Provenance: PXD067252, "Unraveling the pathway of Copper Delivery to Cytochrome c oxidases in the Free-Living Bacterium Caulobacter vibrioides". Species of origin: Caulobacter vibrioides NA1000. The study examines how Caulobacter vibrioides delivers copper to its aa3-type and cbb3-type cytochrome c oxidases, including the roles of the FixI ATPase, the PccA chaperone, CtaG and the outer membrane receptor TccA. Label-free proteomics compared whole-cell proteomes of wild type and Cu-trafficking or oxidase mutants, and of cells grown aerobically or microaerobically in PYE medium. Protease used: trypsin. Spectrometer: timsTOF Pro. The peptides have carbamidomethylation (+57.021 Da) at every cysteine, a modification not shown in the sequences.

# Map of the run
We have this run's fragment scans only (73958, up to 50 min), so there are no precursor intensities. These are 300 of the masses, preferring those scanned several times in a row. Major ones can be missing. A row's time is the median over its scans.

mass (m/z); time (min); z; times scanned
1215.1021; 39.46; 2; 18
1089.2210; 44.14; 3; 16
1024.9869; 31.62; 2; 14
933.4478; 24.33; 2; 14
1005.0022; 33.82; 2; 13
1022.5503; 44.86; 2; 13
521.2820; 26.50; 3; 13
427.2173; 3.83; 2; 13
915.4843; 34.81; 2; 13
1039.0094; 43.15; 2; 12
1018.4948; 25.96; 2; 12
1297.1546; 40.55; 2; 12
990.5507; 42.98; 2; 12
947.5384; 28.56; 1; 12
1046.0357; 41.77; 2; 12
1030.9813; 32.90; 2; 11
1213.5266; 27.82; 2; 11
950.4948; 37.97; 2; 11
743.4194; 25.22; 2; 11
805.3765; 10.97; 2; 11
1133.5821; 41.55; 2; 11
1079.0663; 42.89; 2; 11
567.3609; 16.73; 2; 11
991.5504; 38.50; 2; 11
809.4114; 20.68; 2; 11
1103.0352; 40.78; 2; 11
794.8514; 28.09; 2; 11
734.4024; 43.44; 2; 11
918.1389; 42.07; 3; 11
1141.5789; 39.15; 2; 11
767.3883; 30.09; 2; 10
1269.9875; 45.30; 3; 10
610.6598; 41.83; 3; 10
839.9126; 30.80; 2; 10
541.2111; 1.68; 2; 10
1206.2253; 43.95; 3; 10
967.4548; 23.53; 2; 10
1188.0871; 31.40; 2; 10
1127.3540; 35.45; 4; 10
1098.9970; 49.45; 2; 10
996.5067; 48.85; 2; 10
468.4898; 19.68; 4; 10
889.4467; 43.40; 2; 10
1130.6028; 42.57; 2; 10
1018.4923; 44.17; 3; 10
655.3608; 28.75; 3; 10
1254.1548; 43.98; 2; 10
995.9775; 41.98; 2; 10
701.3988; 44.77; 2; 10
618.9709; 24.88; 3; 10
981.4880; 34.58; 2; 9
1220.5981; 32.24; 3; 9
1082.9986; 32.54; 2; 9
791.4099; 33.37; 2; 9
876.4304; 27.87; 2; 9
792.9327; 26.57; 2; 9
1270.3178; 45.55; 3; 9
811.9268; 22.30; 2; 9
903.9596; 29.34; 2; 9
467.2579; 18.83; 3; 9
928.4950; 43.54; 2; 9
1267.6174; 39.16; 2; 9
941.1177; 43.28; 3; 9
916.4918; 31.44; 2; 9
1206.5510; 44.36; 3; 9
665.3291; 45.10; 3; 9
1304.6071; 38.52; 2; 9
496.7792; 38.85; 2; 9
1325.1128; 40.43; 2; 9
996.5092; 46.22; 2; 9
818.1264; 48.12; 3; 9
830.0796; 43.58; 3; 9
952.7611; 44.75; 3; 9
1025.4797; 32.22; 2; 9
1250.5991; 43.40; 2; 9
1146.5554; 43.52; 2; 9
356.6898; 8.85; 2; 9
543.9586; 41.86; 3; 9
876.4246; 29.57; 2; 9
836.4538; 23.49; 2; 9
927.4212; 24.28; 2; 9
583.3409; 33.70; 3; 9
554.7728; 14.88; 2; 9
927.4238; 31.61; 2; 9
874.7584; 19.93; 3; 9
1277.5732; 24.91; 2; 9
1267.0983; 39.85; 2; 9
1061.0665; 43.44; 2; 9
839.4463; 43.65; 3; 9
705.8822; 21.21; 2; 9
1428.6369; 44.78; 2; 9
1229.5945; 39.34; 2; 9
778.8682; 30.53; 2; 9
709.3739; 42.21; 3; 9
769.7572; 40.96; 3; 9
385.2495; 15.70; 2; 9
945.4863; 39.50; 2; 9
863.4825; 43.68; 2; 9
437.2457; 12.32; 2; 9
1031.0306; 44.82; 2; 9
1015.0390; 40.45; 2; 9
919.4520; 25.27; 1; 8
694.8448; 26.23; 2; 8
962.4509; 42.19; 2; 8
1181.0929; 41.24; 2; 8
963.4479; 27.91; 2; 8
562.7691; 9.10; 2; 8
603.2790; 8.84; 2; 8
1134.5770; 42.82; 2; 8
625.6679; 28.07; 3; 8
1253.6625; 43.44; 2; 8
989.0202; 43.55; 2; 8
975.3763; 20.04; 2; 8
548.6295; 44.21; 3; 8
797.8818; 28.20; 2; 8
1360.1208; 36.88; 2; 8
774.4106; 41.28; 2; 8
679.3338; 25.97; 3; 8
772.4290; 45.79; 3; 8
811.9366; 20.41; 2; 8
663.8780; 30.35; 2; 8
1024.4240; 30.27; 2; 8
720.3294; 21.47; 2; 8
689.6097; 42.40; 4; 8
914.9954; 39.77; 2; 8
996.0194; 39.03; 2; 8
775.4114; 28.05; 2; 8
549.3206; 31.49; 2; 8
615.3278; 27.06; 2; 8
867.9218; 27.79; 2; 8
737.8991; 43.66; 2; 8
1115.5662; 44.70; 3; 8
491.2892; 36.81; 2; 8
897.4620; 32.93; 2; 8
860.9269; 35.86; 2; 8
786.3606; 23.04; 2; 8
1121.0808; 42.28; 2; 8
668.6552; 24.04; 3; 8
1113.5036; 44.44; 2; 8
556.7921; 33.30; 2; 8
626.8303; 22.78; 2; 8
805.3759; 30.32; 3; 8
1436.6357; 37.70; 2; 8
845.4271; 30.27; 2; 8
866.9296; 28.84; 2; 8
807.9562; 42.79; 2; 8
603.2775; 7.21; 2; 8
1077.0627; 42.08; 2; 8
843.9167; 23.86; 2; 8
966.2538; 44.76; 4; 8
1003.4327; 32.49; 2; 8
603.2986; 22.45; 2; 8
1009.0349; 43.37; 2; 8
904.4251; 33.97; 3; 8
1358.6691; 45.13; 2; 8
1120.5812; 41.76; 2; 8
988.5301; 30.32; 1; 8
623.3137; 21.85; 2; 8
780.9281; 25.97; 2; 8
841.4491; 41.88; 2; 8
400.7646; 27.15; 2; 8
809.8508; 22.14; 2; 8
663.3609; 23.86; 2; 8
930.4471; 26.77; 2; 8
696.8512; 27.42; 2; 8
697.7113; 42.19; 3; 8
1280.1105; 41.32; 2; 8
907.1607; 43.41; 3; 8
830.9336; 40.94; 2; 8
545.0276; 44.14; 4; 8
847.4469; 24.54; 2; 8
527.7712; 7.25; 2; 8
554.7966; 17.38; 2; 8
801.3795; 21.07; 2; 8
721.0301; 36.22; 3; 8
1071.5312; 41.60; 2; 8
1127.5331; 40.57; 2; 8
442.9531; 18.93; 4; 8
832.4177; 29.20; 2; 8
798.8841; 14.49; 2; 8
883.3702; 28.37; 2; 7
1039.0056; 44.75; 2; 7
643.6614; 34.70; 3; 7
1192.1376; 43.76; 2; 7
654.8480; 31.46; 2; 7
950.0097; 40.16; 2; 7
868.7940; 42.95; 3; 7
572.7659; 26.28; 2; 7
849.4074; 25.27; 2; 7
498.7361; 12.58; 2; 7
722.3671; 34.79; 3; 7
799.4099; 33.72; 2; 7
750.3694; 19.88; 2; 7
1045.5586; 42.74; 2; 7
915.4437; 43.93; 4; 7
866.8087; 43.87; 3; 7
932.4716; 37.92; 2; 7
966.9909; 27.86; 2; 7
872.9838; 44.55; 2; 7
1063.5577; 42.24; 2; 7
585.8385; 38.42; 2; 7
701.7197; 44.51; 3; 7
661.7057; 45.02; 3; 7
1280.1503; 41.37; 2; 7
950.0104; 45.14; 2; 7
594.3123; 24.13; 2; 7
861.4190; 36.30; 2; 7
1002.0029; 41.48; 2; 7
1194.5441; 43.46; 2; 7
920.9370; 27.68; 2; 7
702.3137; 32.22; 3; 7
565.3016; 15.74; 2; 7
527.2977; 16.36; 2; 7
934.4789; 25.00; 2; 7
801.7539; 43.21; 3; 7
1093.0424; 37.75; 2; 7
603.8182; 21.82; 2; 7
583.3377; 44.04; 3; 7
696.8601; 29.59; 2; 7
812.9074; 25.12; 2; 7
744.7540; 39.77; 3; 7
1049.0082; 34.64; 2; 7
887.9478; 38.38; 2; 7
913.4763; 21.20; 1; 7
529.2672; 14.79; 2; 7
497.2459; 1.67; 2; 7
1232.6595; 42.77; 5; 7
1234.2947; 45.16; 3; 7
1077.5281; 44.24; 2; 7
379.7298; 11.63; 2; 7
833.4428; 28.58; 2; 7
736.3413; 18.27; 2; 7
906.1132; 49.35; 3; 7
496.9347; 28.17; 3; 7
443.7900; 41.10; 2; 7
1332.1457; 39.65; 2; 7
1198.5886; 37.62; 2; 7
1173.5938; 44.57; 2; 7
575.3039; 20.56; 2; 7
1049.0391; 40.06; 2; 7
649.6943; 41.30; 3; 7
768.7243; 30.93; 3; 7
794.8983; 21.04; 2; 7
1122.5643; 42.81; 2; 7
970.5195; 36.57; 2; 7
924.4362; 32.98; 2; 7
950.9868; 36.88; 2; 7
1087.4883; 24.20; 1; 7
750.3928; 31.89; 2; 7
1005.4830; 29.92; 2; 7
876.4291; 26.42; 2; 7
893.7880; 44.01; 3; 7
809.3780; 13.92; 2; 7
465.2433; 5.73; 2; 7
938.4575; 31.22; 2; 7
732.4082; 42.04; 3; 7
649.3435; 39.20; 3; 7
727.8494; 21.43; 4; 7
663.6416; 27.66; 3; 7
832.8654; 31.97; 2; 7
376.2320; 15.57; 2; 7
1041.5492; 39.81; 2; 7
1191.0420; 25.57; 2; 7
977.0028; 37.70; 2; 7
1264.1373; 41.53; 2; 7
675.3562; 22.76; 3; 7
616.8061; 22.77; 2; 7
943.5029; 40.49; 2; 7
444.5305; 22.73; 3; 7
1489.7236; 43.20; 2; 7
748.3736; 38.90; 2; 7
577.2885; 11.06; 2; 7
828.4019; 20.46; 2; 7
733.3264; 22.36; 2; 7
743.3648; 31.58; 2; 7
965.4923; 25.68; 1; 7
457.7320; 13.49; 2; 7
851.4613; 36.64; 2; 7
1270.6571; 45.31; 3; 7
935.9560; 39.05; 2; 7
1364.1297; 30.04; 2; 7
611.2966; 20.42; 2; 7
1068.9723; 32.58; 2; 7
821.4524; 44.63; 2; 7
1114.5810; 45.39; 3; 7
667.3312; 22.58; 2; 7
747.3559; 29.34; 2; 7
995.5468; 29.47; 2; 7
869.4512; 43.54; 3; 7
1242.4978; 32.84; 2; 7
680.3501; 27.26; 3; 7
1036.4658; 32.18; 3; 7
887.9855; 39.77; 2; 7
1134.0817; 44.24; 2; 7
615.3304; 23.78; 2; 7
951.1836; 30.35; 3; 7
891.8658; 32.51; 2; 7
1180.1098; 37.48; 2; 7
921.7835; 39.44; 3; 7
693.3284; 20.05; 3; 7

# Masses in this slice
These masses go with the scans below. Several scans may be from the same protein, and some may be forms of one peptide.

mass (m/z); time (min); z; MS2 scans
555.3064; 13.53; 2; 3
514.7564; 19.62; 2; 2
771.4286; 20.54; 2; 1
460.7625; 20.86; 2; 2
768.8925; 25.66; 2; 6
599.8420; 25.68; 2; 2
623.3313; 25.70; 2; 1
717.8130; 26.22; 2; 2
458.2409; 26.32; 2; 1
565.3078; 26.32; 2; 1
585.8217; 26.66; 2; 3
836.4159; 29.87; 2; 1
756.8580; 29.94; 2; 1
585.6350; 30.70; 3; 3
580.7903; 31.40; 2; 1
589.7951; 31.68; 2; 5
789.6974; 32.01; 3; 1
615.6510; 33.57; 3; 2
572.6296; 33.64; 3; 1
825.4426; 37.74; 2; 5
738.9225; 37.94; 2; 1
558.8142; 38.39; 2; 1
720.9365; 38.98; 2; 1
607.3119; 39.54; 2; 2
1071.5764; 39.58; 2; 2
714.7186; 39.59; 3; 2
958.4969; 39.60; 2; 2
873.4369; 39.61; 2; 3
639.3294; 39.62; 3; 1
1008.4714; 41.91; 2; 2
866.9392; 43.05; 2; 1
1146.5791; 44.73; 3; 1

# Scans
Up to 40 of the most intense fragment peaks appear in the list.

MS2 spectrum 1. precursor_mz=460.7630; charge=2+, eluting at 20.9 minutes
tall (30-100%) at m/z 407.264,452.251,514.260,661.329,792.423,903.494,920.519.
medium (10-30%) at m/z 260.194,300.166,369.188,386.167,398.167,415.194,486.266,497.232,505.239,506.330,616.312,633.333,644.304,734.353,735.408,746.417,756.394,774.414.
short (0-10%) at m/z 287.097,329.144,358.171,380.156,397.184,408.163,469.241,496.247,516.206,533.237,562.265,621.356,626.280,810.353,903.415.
What each peak is: y2 +LK (260.194), y3 +F (407.264), y4 +V (506.330), y5 +D (621.356), y6 +N (735.408), y7 +G (792.423), b3 +KGN (300.166), b4 +D (415.194), b5 +V (514.260), b6 +F (661.329), b7 +L (774.414), b4-18 (397.184), b4-17 (398.167), b5-18 (496.247), b5-17 (497.232), b6-17 (644.304), b7-18 (756.394), a5 (486.266), a6 (633.333), a7 (746.417), precursor-17^2+ (452.251), precursor (920.519), internal GND (287.097), internal NDV (329.144), internal GNDV (386.167)
Hits:
#1 KGNDVFLK 99%

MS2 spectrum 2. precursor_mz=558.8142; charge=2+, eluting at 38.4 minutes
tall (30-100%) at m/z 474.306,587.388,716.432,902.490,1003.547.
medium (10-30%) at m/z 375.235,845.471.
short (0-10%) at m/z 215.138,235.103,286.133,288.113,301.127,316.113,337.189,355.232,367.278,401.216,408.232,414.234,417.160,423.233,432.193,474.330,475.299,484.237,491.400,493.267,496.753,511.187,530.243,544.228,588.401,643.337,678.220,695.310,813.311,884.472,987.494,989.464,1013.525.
What each peak is: y3 +SIR (375.235), y4 +V (474.306), y5 +I (587.388), y6 +E (716.432), y7 +E (845.471), y7^2+ (423.233), y8 +G (902.490), y9 +T (1003.547), b2 +LT (215.138), b5 +GEE (530.243), b6 +I (643.337), y7-18^2+ (414.234), y8-18 (884.472), y9-18^2+ (493.267), internal GEE (316.113), internal TGEE (417.160)
Hits:
#1 LTGEEIVSIR 99%

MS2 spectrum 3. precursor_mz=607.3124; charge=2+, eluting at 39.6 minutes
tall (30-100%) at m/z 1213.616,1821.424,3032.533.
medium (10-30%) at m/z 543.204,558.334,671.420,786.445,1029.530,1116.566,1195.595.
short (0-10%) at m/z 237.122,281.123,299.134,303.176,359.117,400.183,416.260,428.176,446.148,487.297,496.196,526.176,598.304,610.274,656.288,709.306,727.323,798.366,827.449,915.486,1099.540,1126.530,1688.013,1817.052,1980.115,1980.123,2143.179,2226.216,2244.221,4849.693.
What each peak is: y2 +QR (303.176), y3 +L (416.260), y4 +A (487.297), y5 +A (558.334), y6 +I (671.420), y7 +D (786.445), y8 +E (915.486), y9 +N (1029.530), y10 +S (1116.566), b3 +PSN (299.134), b4 +E (428.176), b5 +D (543.204), b6 +I (656.288), b7 +A (727.323), b8 +A (798.366), y10-17 (1099.540), b3-18 (281.123), b5-17 (526.176), b7-18 (709.306), a4 (400.183), precursor-18^2+ (598.304), precursor (1213.616), internal NED (359.117), internal SNED (446.148)
Hits:
#1 PSNEDIAALQR 99%

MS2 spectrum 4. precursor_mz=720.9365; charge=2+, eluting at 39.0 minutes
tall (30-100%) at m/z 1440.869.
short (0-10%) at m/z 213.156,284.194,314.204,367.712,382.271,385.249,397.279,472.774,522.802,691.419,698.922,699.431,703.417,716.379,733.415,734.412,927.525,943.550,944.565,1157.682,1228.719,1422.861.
What each peak is: y6 (733.415), y8 +PI (943.550), y9^2+ +T (522.802), y10 +L (1157.682), y11 +A (1228.719), b3 +VLA (284.194), b4 +L (397.279), y6-17 (716.379), precursor (1440.869)
Hits:
#1 VLALTPISAFRPR 90%

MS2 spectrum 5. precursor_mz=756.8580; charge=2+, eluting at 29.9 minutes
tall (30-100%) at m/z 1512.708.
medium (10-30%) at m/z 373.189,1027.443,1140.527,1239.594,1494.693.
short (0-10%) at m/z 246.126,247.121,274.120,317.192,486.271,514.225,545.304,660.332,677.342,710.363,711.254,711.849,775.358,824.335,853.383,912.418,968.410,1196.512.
What each peak is: y3 +AAR (317.192), y5 +LD (545.304), y6 +D (660.332), y7 +D (775.358), y8 +H (912.418), y9 +D (1027.443), y9^2+ (514.225), y10 +L (1140.527), y11 +V (1239.594), b2 +CL (274.120), b3 +V (373.189), b4 +L (486.271), b7 +DHD (853.383), b8 +D (968.410), b10 +LD (1196.512), a2 (246.126), precursor (1512.708)
Hits:
#1 CLVLDHDDLDAAR 99%

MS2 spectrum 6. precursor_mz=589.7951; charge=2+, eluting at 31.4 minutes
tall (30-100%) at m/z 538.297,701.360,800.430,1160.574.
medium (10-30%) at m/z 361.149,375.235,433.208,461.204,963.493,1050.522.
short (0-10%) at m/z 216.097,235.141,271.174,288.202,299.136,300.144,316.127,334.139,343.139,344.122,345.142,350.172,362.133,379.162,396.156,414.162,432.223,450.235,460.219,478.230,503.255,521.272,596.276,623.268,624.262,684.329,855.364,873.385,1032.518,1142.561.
What each peak is: y2 +LR (288.202), y3 +S (375.235), y4 +Y (538.297), y5 +Y (701.360), y6 +V (800.430), y7 +Y (963.493), y8 +S (1050.522), b2 +QS (216.097), b3 +Y (379.162), b4 +V (478.230), y2-17 (271.174), y4-17 (521.272), y5-17 (684.329), y8-18 (1032.518), b3-18 (361.149), b3-17 (362.133), b4-18 (460.219), b4-17 (461.204), b5-17 (624.262), b7-18 (873.385), a4 (450.235), internal SYV (350.172), internal YYS-18 (396.156), internal YYS (414.162)
Hits:
#1 QSYVYYSLR 99%

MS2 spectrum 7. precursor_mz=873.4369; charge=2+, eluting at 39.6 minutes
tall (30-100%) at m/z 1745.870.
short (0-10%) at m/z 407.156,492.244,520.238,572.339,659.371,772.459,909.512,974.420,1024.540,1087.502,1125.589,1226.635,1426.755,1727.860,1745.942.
What each peak is: y6 (572.339), y7 +S (659.371), y8 +I (772.459), y9 +H (909.512), y10 +D (1024.540), y11 +T (1125.589), y12 +T (1226.635), y14 +SI (1426.755), b4 (407.156), b5 +I (520.238), b9 (974.420), b10 +I (1087.502), a5 (492.244), precursor (1745.870)
Hits:
#1 FGDSITTDHISPAGSIK 99%

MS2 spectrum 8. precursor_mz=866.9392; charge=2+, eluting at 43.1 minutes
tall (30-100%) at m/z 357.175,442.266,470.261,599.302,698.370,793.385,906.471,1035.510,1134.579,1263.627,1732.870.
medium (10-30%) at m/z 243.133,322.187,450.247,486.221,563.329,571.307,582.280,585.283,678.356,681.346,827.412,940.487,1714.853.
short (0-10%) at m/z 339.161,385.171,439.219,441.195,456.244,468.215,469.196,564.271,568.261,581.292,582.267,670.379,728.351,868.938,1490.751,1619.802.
What each peak is: y2 +FR (322.187), y3 +Q (450.247), y4 +L (563.329), y5 +D (678.356), y6 +D (793.385), y7 +I (906.471), y8 +E (1035.510), y9 +V (1134.579), y10 +E (1263.627), y12 +NL (1490.751), y13 +E (1619.802), b2 +LE (243.133), b3 +N (357.175), b4 +L (470.261), b5 +E (599.302), b6 +V (698.370), b7 +E (827.412), b8 +I (940.487), b3-18 (339.161), b5-18 (581.292), b5-17 (582.280), b6-17 (681.346), a4 (442.266), a5 (571.307), a6 (670.379), precursor (1732.870), internal NLEV (456.244), internal ENLE (486.221)
Hits:
#1 LENLEVEIDDLQFR 99%

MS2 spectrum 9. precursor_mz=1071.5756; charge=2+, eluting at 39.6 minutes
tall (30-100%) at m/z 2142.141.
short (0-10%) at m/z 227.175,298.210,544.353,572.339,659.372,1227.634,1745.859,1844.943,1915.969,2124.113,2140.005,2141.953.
What each peak is: y6 (572.339), y7 +S (659.372), y17 (1745.859), y18 +V (1844.943), y19 +A (1915.969), b2 +IL (227.175), b3 +A (298.210), b5 +VF (544.353), precursor (2142.141)
Hits:
#1 ILAVFGDSITTDHISPAGSIK 90%

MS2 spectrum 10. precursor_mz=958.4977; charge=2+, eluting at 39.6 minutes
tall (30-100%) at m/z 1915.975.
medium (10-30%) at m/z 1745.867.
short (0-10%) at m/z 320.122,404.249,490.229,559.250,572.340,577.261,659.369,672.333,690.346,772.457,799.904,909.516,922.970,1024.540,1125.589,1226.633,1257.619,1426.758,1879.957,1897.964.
Against scan 7, this peptide measures about 170.12 Da heavier. Recurring here: scan 7's y6, y7, y8, y9, y10, y11, y12 and y14. Shifted by that mass: that scan's b5 to 690.346 (b7 here), b10 to 1257.619 (b12 here).
What each peak is: y4 (404.249), y6 +PA (572.340), y7 +S (659.369), y8 +I (772.457), y9 +H (909.516), y10 +D (1024.540), y11 +T (1125.589), y12 +T (1226.633), y14 +SI (1426.758), y16^2+ +GD (799.904), y17 +F (1745.867), y18^2+ +V (922.970), b5 (490.229), b6 +S (577.261), b7 +I (690.346), b12 (1257.619), b6-18 (559.250), b7-18 (672.333), precursor (1915.975), internal FGD (320.122)
Hits:
#1 AVFGDSITTDHISPAGSIK 90%

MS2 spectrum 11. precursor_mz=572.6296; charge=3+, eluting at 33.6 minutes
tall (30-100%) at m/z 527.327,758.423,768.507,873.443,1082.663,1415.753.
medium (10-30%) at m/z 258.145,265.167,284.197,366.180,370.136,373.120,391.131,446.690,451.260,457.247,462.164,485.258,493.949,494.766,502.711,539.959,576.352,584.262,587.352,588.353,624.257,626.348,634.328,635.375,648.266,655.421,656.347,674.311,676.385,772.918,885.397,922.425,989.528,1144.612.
What each peak is: y5 (527.327), y6 +K (655.421), y7 +L (768.507), y10 +SNL (1082.663), y13 +M(+15.99)DA (1415.753), y12-17^2+ (626.348)
Hits:
#1 GDGAM(+15.99)DASNLLKPALAR 90%

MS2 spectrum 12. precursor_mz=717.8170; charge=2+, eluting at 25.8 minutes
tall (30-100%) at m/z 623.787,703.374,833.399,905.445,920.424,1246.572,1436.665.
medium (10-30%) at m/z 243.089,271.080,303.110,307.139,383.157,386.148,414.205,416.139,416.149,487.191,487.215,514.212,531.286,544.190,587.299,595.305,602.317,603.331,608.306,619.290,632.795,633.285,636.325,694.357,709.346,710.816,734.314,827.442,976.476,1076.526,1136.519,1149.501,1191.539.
What each peak is: y5 (619.290), y6 +N(+0.98) (734.314), y7 +V (833.399), y8 +S (920.424), y10 +GV (1076.526), y11 +D (1191.539), b4 (416.139)
Hits:
#1 NEDGVSVN(+0.98)EDDLK 98%

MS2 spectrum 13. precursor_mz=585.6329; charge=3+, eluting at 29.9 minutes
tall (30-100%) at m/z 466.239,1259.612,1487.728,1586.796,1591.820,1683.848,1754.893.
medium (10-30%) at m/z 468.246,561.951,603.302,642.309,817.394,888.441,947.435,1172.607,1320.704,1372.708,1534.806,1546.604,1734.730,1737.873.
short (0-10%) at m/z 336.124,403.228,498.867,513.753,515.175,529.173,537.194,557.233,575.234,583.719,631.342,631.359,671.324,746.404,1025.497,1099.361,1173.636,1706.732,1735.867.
What each peak is: y5 (631.359), y10 (1173.636), y11 +F (1320.704), y13 +DV (1534.806), y14 +G (1591.820), b3 +YGD (336.124), precursor (1754.893)
Hits:
#1 YGDVFKGDKNWQGIK 90%

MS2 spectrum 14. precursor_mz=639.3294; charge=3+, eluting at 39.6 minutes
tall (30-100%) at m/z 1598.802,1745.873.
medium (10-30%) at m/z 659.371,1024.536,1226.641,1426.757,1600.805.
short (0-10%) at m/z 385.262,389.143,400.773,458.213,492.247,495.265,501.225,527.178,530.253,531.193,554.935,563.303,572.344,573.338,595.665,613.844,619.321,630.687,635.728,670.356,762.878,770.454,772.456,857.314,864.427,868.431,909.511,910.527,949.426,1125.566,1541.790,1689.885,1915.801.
Same neutral mass as scan 10, at another charge and at about the same time. Shared peaks include that scan's y6, y7, y8, y9, y10, y12, y14 and y17.
What each peak is: y6 (572.344), y7 +S (659.371), y8 +I (772.456), y9 +H (909.511), y10 +D (1024.536), y11^2+ +T (563.303), y12 +T (1226.641), y13^2+ +I (670.356), y14 +S (1426.757), y15 +D (1541.790), y16 +G (1598.802), y17 +F (1745.873), y15-17^2+ (762.878), y17-18^2+ (864.427)
Hits:
#1 AVFGDSITTDHISPAGSIK 99%

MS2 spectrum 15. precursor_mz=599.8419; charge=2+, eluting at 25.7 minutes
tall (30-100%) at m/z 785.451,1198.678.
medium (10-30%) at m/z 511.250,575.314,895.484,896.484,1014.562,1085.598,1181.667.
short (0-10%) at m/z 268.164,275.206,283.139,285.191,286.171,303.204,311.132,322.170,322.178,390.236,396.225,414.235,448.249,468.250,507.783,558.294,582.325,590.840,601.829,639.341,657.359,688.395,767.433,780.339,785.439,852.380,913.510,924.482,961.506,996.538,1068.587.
What each peak is: y2 +KK (275.206), y3 +D (390.236), y5 +GQ (575.314), y6 +I (688.395), y7 +P (785.451), y8 +Q (913.510), y9 +T (1014.562), y9^2+ (507.783), y10 +A (1085.598), b3 +LAT (286.171), b4 +Q (414.235), b9 (924.482), y5-17 (558.294), y7-18 (767.433), y8-18 (895.484), y8-17 (896.484), y8-18^2+ (448.249), y9-18 (996.538), y10-17 (1068.587), b3-18 (268.164), b4-18 (396.225), precursor-18^2+ (590.840), precursor (1198.678), internal PIGQD (511.250)
Hits:
#1 LATQPIGQDKK 99%

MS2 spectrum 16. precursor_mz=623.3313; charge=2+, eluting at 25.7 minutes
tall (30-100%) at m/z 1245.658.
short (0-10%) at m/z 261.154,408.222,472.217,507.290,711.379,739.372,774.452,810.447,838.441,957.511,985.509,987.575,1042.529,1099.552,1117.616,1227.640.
What each peak is: y3 +GGK (261.154), y4 +F (408.222), y5 +V (507.290), y8 +PAV (774.452), y10 +GR (987.575), b4 (472.217), b7 +PAV (739.372), b8 +V (838.441), b9 +F (985.509), b10 +G (1042.529), b11 +G (1099.552), a7 (711.379), a8 (810.447), a9 (957.511), precursor (1245.658)
Hits:
#1 EEGRPAVVFGGK 99%

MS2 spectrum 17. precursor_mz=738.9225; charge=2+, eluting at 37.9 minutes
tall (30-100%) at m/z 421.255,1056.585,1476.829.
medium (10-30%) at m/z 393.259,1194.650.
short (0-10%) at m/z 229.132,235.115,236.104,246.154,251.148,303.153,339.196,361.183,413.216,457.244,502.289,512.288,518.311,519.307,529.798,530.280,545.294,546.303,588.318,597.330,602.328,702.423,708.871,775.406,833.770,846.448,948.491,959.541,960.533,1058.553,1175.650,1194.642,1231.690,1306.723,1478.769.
What each peak is: y2 +AR (246.154), y3 +D (361.183), y5 +AI (545.294), y7 +MV (775.406), y8 +A (846.448), y9 +L (959.541), y10 +P (1056.585), y11^2+ +H (597.330), y12 +I (1306.723), b4 (421.255), b5 +P (518.311), b7 +LA (702.423), b10^2+ +MVA (502.289), b12 +ID (1231.690), y2-17 (229.132), y4-17 (457.244), y11-18 (1175.650), y11-18^2+ (588.318), a4 (393.259), precursor (1476.829), internal IH (251.148), internal PLAMV (512.288)
Hits:
#1 AVIHPLAMVAIDAR 99%

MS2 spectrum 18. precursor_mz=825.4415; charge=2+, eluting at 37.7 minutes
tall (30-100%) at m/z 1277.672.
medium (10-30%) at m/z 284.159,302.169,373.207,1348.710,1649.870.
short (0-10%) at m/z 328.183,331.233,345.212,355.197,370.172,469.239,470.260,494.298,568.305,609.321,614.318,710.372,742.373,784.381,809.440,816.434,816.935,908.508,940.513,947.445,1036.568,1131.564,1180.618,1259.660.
What each peak is: y3 +LAK (331.233), y4 +Y (494.298), y5 +D (609.321), y6 +T (710.372), y7 +V (809.440), y8 +V (908.508), y9 +Q (1036.568), y11 +GS (1180.618), y12 +P (1277.672), y13 +A (1348.710), b3 +TSL (302.169), b4 +A (373.207), b5 +P (470.260), b7 +GS (614.318), b8 +Q (742.373), b10 +VV (940.513), y12-18 (1259.660), b3-18 (284.159), b4-18 (355.197), a4 (345.212), precursor-18^2+ (816.434), precursor-17^2+ (816.935), precursor (1649.870), internal PGSQ (370.172), internal PGSQV (469.239), internal PGSQVV (568.305)
Hits:
#1 TSLAPGSQVVTDYLAK 99%

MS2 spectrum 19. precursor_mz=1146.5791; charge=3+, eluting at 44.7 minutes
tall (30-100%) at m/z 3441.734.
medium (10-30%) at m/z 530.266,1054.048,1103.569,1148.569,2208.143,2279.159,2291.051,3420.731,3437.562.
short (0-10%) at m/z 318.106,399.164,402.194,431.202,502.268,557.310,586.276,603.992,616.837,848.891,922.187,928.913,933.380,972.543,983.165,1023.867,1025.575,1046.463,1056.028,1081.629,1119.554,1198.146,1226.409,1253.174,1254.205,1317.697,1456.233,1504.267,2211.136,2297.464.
What each peak is: y5 (557.310), y12^2+ (616.837), y21^2+ (1054.048), y22 +T (2208.143), y23 +A (2279.159), y25^2+ +LL (1253.174), y30^2+ (1504.267), b3 +MGE (318.106), b4 +L (431.202), b5 +V (530.266), b9 (933.380), b10 +L (1046.463), a5 (502.268)
Hits:
#1 MGELVCDGALLATPAGSTAYNLSAHGPIIPIDGR 90%

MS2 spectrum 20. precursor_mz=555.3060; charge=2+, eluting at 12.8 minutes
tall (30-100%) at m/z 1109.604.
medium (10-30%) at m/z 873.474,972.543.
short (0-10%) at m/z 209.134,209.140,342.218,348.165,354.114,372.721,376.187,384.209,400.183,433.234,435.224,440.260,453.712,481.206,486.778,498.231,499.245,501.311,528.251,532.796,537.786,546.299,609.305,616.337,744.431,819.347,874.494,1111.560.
What each peak is: y5 (501.311), y6 +D (616.337), y7 +K (744.431), y7^2+ (372.721), y8 +E (873.474), y9 +V (972.543), y9^2+ (486.778), b7^2+ (376.187), b3-18 (348.165), a2 (209.140), precursor-18^2+ (546.299), precursor (1109.604)
Hits:
#1 HVEKDAALAR 99%

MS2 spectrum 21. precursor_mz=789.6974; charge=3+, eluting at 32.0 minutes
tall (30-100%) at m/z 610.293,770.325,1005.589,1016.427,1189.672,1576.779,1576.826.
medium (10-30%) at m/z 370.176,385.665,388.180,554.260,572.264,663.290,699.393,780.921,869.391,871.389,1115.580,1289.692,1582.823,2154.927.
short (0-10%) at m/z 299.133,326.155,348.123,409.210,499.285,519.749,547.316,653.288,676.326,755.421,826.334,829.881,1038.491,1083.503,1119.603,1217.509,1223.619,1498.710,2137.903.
What each peak is: y5 (610.293), y6 +C (770.325), y6^2+ (385.665), y7 +V (869.391), y8 +M(+15.99) (1016.427), y19 (2154.927), b10 (1038.491), b10^2+ (519.749), b13^2+ +LAE (676.326), y19-17 (2137.903), internal AEM(+15.99) (348.123)
Hits:
#1 VITDAHQTDGLAEM(+15.99)VCSNSFR 90%
Probable second peptide in the scan: AGSATPSPPIGPALGQR [z=2] - b5 (388.180), b7 (572.264), y10 (1005.589), y12 (1189.672)

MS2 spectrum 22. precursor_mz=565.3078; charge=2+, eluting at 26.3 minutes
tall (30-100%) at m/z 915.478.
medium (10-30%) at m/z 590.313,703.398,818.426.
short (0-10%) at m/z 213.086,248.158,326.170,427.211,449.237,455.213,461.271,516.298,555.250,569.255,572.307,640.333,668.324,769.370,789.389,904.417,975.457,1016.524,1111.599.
What each peak is: y2 +TK (248.158), y5 +GGV (461.271), y6 +E (590.313), y7 +I (703.398), y8 +D (818.426), y9 +P (915.478), y10 +T (1016.524), y6-18 (572.307), y9-18^2+ (449.237), internal PD (213.086), internal PDI (326.170), internal PDIE (455.213), internal PDIEGG (569.255)
Hits:
#1 ITPDIEGGVTK 99%

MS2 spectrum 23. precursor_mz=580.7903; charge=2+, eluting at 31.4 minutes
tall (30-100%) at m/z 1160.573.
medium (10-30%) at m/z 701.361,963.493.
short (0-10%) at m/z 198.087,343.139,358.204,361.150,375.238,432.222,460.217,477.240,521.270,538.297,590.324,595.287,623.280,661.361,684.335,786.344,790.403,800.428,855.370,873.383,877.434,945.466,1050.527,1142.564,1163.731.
Against scan 6, this peptide measures about 18.01 Da lighter. Recurring here: scan 6's y3, y4, y5, y6 and y7. Moved by the same mass: scan 6's b2 to 198.087, b3 to 361.150, b4 to 460.217.
What each peak is: y3 +SLR (375.238), y4 +Y (538.297), y5 +Y (701.361), y6 +V (800.428), y7 +Y (963.493), b2 +QS(-18.01) (198.087), b3 +Y (361.150), b4 +V (460.217), b5 +Y (623.280), b6 +Y (786.344), b7 +S (873.383), y3-17 (358.204), y4-17 (521.270), y5-17 (684.335), b3-18 (343.139), b7-18 (855.370), a4 (432.222), a5 (595.287), precursor (1160.573)
Hits:
#1 QS(-18.01)YVYYSLR 75%

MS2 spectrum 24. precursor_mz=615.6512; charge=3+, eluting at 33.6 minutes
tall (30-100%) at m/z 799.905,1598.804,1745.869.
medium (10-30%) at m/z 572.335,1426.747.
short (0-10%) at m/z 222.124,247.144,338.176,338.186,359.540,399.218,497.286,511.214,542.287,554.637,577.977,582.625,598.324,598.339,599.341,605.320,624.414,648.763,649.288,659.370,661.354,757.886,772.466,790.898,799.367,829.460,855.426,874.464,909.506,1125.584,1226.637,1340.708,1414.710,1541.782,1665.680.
Relative to scan 14, the neutral mass is about 71.03 Da lighter. Recurring here: that scan's y7, y8, y9, y12, y14, y15, y16 and y17.
What each peak is: y6 (572.335), y7 +S (659.370), y8 +I (772.466), y9 +H (909.506), y11 +TD (1125.584), y12 +T (1226.637), y14 +SI (1426.747), y15 +D (1541.782), y16 +G (1598.804), y16^2+ (799.905), y17 +F (1745.869), y17^3+ (582.625), b2 +VF (247.144), y13-18^2+ (661.354), y16-18^2+ (790.898)
Hits:
#1 VFGDSITTDHISPAGSIK 99%

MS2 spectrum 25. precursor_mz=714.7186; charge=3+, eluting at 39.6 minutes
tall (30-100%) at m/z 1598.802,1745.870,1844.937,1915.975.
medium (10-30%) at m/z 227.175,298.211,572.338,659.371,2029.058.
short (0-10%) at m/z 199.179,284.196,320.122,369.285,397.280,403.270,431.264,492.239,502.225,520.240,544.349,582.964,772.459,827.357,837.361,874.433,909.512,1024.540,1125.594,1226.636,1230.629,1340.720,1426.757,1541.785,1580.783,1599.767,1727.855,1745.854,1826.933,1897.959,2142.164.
Same neutral mass as scan 9, in a different charge state and at about the same time. Shared peaks include that scan's b2, b3, b5, y6, y7, y17, y18 and y19.
What each peak is: y6 (572.338), y7 +S (659.371), y8 +I (772.459), y9 +H (909.512), y10 +D (1024.540), y11 +T (1125.594), y12 +T (1226.636), y14 +SI (1426.757), y15 +D (1541.785), y16 +G (1598.802), y17 +F (1745.870), y18 +V (1844.937), y19 +A (1915.975), y20 +L (2029.058), b2 +IL (227.175), b3 +A (298.211), b4 +V (397.280), b5 +F (544.349), y16-18 (1580.783), y17-18 (1727.855), y18-18 (1826.933), y19-18 (1897.959), a2 (199.179), a4 (369.285), internal LAV (284.196), internal FGD (320.122), internal LAVF (431.264)
Hits:
#1 ILAVFGDSITTDHISPAGSIK 99%

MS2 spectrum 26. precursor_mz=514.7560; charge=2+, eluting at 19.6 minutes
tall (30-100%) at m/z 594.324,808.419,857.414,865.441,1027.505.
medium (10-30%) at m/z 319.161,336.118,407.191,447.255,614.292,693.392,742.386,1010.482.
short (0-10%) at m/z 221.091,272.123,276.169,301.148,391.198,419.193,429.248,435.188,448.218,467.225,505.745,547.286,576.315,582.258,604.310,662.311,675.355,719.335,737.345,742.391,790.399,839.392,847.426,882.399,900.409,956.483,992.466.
Against scan 13, the neutral mass is about 726.38 Da lighter. The peaks in common include scan 13's b3. Shifted by that mass: scan 13's y10 to 447.255 (y4 here), y11 to 594.324 (y5 here), y13 to 808.419 (y7 here), y14 to 865.441 (y8 here).
What each peak is: y3 +GDK (319.161), y4 +K (447.255), y5 +F (594.324), y6 +V (693.392), y7 +D (808.419), y8 +G (865.441), b2 +YG (221.091), b3 +D (336.118), b4 +V (435.188), b5 +F (582.258), b8 +KGD (882.399), y3-18 (301.148), y4-18 (429.248), y5-18 (576.315), y8-18 (847.426), a4 (407.191), precursor-18^2+ (505.745), internal GDV (272.123), internal FK (276.169), internal GDVF (419.193), internal FKGD (448.218)
Hits:
#1 YGDVFKGDK 99%
Probable second peptide in the scan: AVDKFEYR [z=2] - y3 (467.225), y4 (614.292), y5 (742.386), y6 (857.414), y7 (956.483)

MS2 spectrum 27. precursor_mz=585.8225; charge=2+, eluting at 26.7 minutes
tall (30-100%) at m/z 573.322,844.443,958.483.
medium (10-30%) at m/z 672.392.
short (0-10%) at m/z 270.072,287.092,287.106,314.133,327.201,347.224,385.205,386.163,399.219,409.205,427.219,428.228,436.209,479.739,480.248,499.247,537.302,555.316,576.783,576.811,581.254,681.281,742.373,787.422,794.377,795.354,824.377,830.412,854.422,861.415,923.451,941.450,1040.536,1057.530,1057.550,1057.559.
What each peak is: y3 +SLK (347.224), y5 +PE (573.322), y6 +V (672.392), y7 +D (787.422), y8 +G (844.443), y9 +N (958.483), y9^2+ (479.739), y10 +V (1057.550), b3 +IVN (327.201), b5 +GD (499.247), y5-18 (555.316), y7-18^2+ (385.205), y9-17 (941.450), y10-17 (1040.536), precursor-18^2+ (576.811), internal PES (314.133), internal VNGD (386.163), internal PESL (427.219)
Hits:
#1 IVNGDVPESLK 99%

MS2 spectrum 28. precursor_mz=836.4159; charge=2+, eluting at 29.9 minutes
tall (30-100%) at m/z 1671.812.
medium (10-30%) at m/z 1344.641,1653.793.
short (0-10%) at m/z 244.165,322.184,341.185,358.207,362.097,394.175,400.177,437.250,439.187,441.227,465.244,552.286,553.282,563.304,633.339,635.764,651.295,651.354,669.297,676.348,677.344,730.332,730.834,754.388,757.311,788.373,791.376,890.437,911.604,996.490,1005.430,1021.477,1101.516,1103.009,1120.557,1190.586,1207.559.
What each peak is: y2 +PK (244.165), y3 +N (358.207), y6 +NFG (676.348), y7 +D (791.376), y8 +V (890.437), y9 +M (1021.477), y10 +V (1120.557), y11 +S (1207.559), y12 +H (1344.641), y13^2+ +D (730.332), b4 (465.244), b5 +S (552.286), b6 +V (651.354), b8^2+ +MV (441.227), b9 +D (996.490), y3-17 (341.185), b6-18 (633.339), a4 (437.250), precursor (1671.812), y13^2+ 13C (730.834)
Hits:
#1 VIDHSVMVDNFGNPK 99%

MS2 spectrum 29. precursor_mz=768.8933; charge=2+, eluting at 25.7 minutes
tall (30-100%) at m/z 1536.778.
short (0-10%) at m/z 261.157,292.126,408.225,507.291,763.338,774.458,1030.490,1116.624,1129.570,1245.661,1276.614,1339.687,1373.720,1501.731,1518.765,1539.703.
Against scan 16, this peptide measures about 291.12 Da heavier. The peaks in common include scan 16's y3, y4, y5 and y8. Shifted by that mass: that scan's b4 to 763.338 (b6 here), b7 to 1030.490 (b9 here), b8 to 1129.570 (b10 here), b9 to 1276.614 (b11 here).
What each peak is: y3 +GGK (261.157), y4 +F (408.225), y5 +V (507.291), y8 +PAV (774.458), y11 +EGR (1116.624), y12 +E (1245.661), y13 +Q (1373.720), b2 +YQ (292.126), b6 (763.338), b9 +PAV (1030.490), b10 +V (1129.570), b11 +F (1276.614), precursor (1536.778)
Hits:
#1 YQEEGRPAVVFGGK 99%

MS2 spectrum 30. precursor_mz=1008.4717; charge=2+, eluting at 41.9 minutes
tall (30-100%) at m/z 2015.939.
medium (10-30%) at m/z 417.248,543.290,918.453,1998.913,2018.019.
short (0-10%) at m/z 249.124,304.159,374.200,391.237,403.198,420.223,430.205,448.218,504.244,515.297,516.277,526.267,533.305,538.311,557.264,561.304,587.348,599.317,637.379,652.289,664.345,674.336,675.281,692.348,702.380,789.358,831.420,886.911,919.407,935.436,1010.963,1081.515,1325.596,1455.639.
What each peak is: y2 +ER (304.159), y3 +L (417.248), y5 +GL (587.348), y6 +D (702.380), y7 +E (831.420), y8 +S (918.453), y9 +Y (1081.515), y12 +MNE (1455.639), y15^2+ +GFL (886.911), b5 (448.218), b6 +L (561.304), b7 +M (692.348), b9 +NE (935.436), b5-18 (430.205), b6-18 (543.290), b7-18 (674.336), b8-17 (789.358), a5 (420.223), a6 (533.305), a7 (664.345), precursor (2015.939)
Hits:
#1 GSVGFLMNEYSEDGLLER 99%

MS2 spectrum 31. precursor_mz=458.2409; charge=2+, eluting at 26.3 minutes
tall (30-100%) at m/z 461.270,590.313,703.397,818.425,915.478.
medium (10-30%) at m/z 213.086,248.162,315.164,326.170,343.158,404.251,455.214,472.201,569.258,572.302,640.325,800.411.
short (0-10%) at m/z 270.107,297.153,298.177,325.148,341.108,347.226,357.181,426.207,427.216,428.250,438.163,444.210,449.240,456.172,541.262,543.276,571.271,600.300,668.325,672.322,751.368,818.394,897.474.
Compared with scan 22, this peptide measures about 214.13 Da lighter. The peaks in common include that scan's y2, y5, y6, y7 and y8.
What each peak is: y2 +TK (248.162), y3 +V (347.226), y4 +G (404.251), y5 +G (461.270), y6 +E (590.313), y7 +I (703.397), y8 +D (818.425), b2 +PD (213.086), b3 +I (326.170), b4 +E (455.214), b6 +GG (569.258), b7 +V (668.325), y6-18 (572.302), y8-18 (800.411), b8-18 (751.368), a3 (298.177), a4 (427.216), a6 (541.262), a7 (640.325), precursor-18^2+ (449.240), precursor (915.478), internal GGVT (315.164), internal EGGV (343.158)
Hits:
#1 PDIEGGVTK 99%

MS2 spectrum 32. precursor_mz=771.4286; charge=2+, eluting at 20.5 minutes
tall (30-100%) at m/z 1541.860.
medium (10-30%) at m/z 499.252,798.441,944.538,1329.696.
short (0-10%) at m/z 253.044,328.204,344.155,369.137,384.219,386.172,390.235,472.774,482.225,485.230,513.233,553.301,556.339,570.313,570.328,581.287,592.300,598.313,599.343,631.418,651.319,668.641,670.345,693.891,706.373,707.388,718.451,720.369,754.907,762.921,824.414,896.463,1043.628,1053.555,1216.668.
Against scan 27, the neutral mass is about 371.21 Da heavier. Shared peaks include that scan's b5. Moved by the same mass: scan 27's y3 to 718.451 (y6 here), y5 to 944.538 (y8 here), y9 to 1329.696 (y12 here).
What each peak is: y3 +DKK (390.235), y5 +LK (631.418), y6 +S (718.451), y8 +PE (944.538), y8^2+ (472.774), y9 +V (1043.628), y12 +NGD (1329.696), b4 (384.219), b5 +D (499.252), b6 +V (598.313), b8 +PE (824.414), y13-17^2+ (706.373), b5-17 (482.225), b6-17 (581.287), a6 (570.328), precursor-17^2+ (762.921), precursor (1541.860), internal PESLKD (670.345)
Hits:
#1 IVNGDVPESLKDKK 99%

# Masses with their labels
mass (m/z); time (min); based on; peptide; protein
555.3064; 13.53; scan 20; HVEKDAALAR; clpB
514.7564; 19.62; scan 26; YGDVFKGDK; acnA
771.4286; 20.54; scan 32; IVNGDVPESLKDKK; clpB
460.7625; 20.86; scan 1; KGNDVFLK; acnA
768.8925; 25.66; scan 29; YQEEGRPAVVFGGK; acnA
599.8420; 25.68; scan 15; LATQPIGQDKK; acnA
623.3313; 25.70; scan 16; EEGRPAVVFGGK; acnA
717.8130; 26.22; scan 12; NEDGVSVN(+0.98)EDDLK; acnA
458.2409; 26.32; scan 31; PDIEGGVTK; acnA
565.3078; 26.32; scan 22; ITPDIEGGVTK; acnA
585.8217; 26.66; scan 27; IVNGDVPESLK; clpB
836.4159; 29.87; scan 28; VIDHSVMVDNFGNPK; acnA
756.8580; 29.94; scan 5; CLVLDHDDLDAAR; YbjN domain-containing protein (A0A0H3C5S4)
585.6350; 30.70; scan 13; YGDVFKGDKNWQGIK; acnA
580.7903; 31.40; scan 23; QS(-18.01)YVYYSLR (uncertain); acnA, if the peptide is right
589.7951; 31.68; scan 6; QSYVYYSLR; acnA
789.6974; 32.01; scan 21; VITDAHQTDGLAEM(+15.99)VCSNSFR; trmFO
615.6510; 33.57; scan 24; VFGDSITTDHISPAGSIK; acnA
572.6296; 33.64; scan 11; GDGAM(+15.99)DASNLLKPALAR; clpB
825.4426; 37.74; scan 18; TSLAPGSQVVTDYLAK; acnA
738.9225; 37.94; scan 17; AVIHPLAMVAIDAR; nadK
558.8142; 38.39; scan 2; LTGEEIVSIR; acnA
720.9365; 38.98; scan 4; VLALTPISAFRPR; nadK
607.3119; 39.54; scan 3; PSNEDIAALQR; acnA
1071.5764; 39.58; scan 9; ILAVFGDSITTDHISPAGSIK; acnA
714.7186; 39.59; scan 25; ILAVFGDSITTDHISPAGSIK; acnA
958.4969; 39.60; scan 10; AVFGDSITTDHISPAGSIK; acnA
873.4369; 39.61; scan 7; FGDSITTDHISPAGSIK; acnA
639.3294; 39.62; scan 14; AVFGDSITTDHISPAGSIK; acnA
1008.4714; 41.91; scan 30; GSVGFLMNEYSEDGLLER; nadK
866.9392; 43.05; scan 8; LENLEVEIDDLQFR; clpB
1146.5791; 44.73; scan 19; MGELVCDGALLATPAGSTAYNLSAHGPIIPIDGR; nadK

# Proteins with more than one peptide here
- Scans 1, 2, 3, 6, 7, 9, 10, 12, 13, 14, 15, 16, 18, 22, 24, 25, 26, 28, 29 and 31: 18 peptides of Aconitate hydratase (acnA, A0A0H3CE29). These scans cover residues 18-26, 53-65, 128-142, 468-483, 569-586, 590-600, 612-626, 666-686, 732-742, 759-772 and 828-837 of its 895 residues. Scan 23 may belong here too.
- Scans 4, 17, 19 and 30: 4 peptides of NAD kinase (nadK, P58056). These scans cover residues 72-89, 96-109 and 143-189 of its 260 residues.
- Scans 8, 11, 20, 27 and 32: 5 peptides of Chaperone protein ClpB (clpB, Q9A9T4). These scans cover residues 223-236, 289-305, 322-331 and 441-454 of its 859 residues.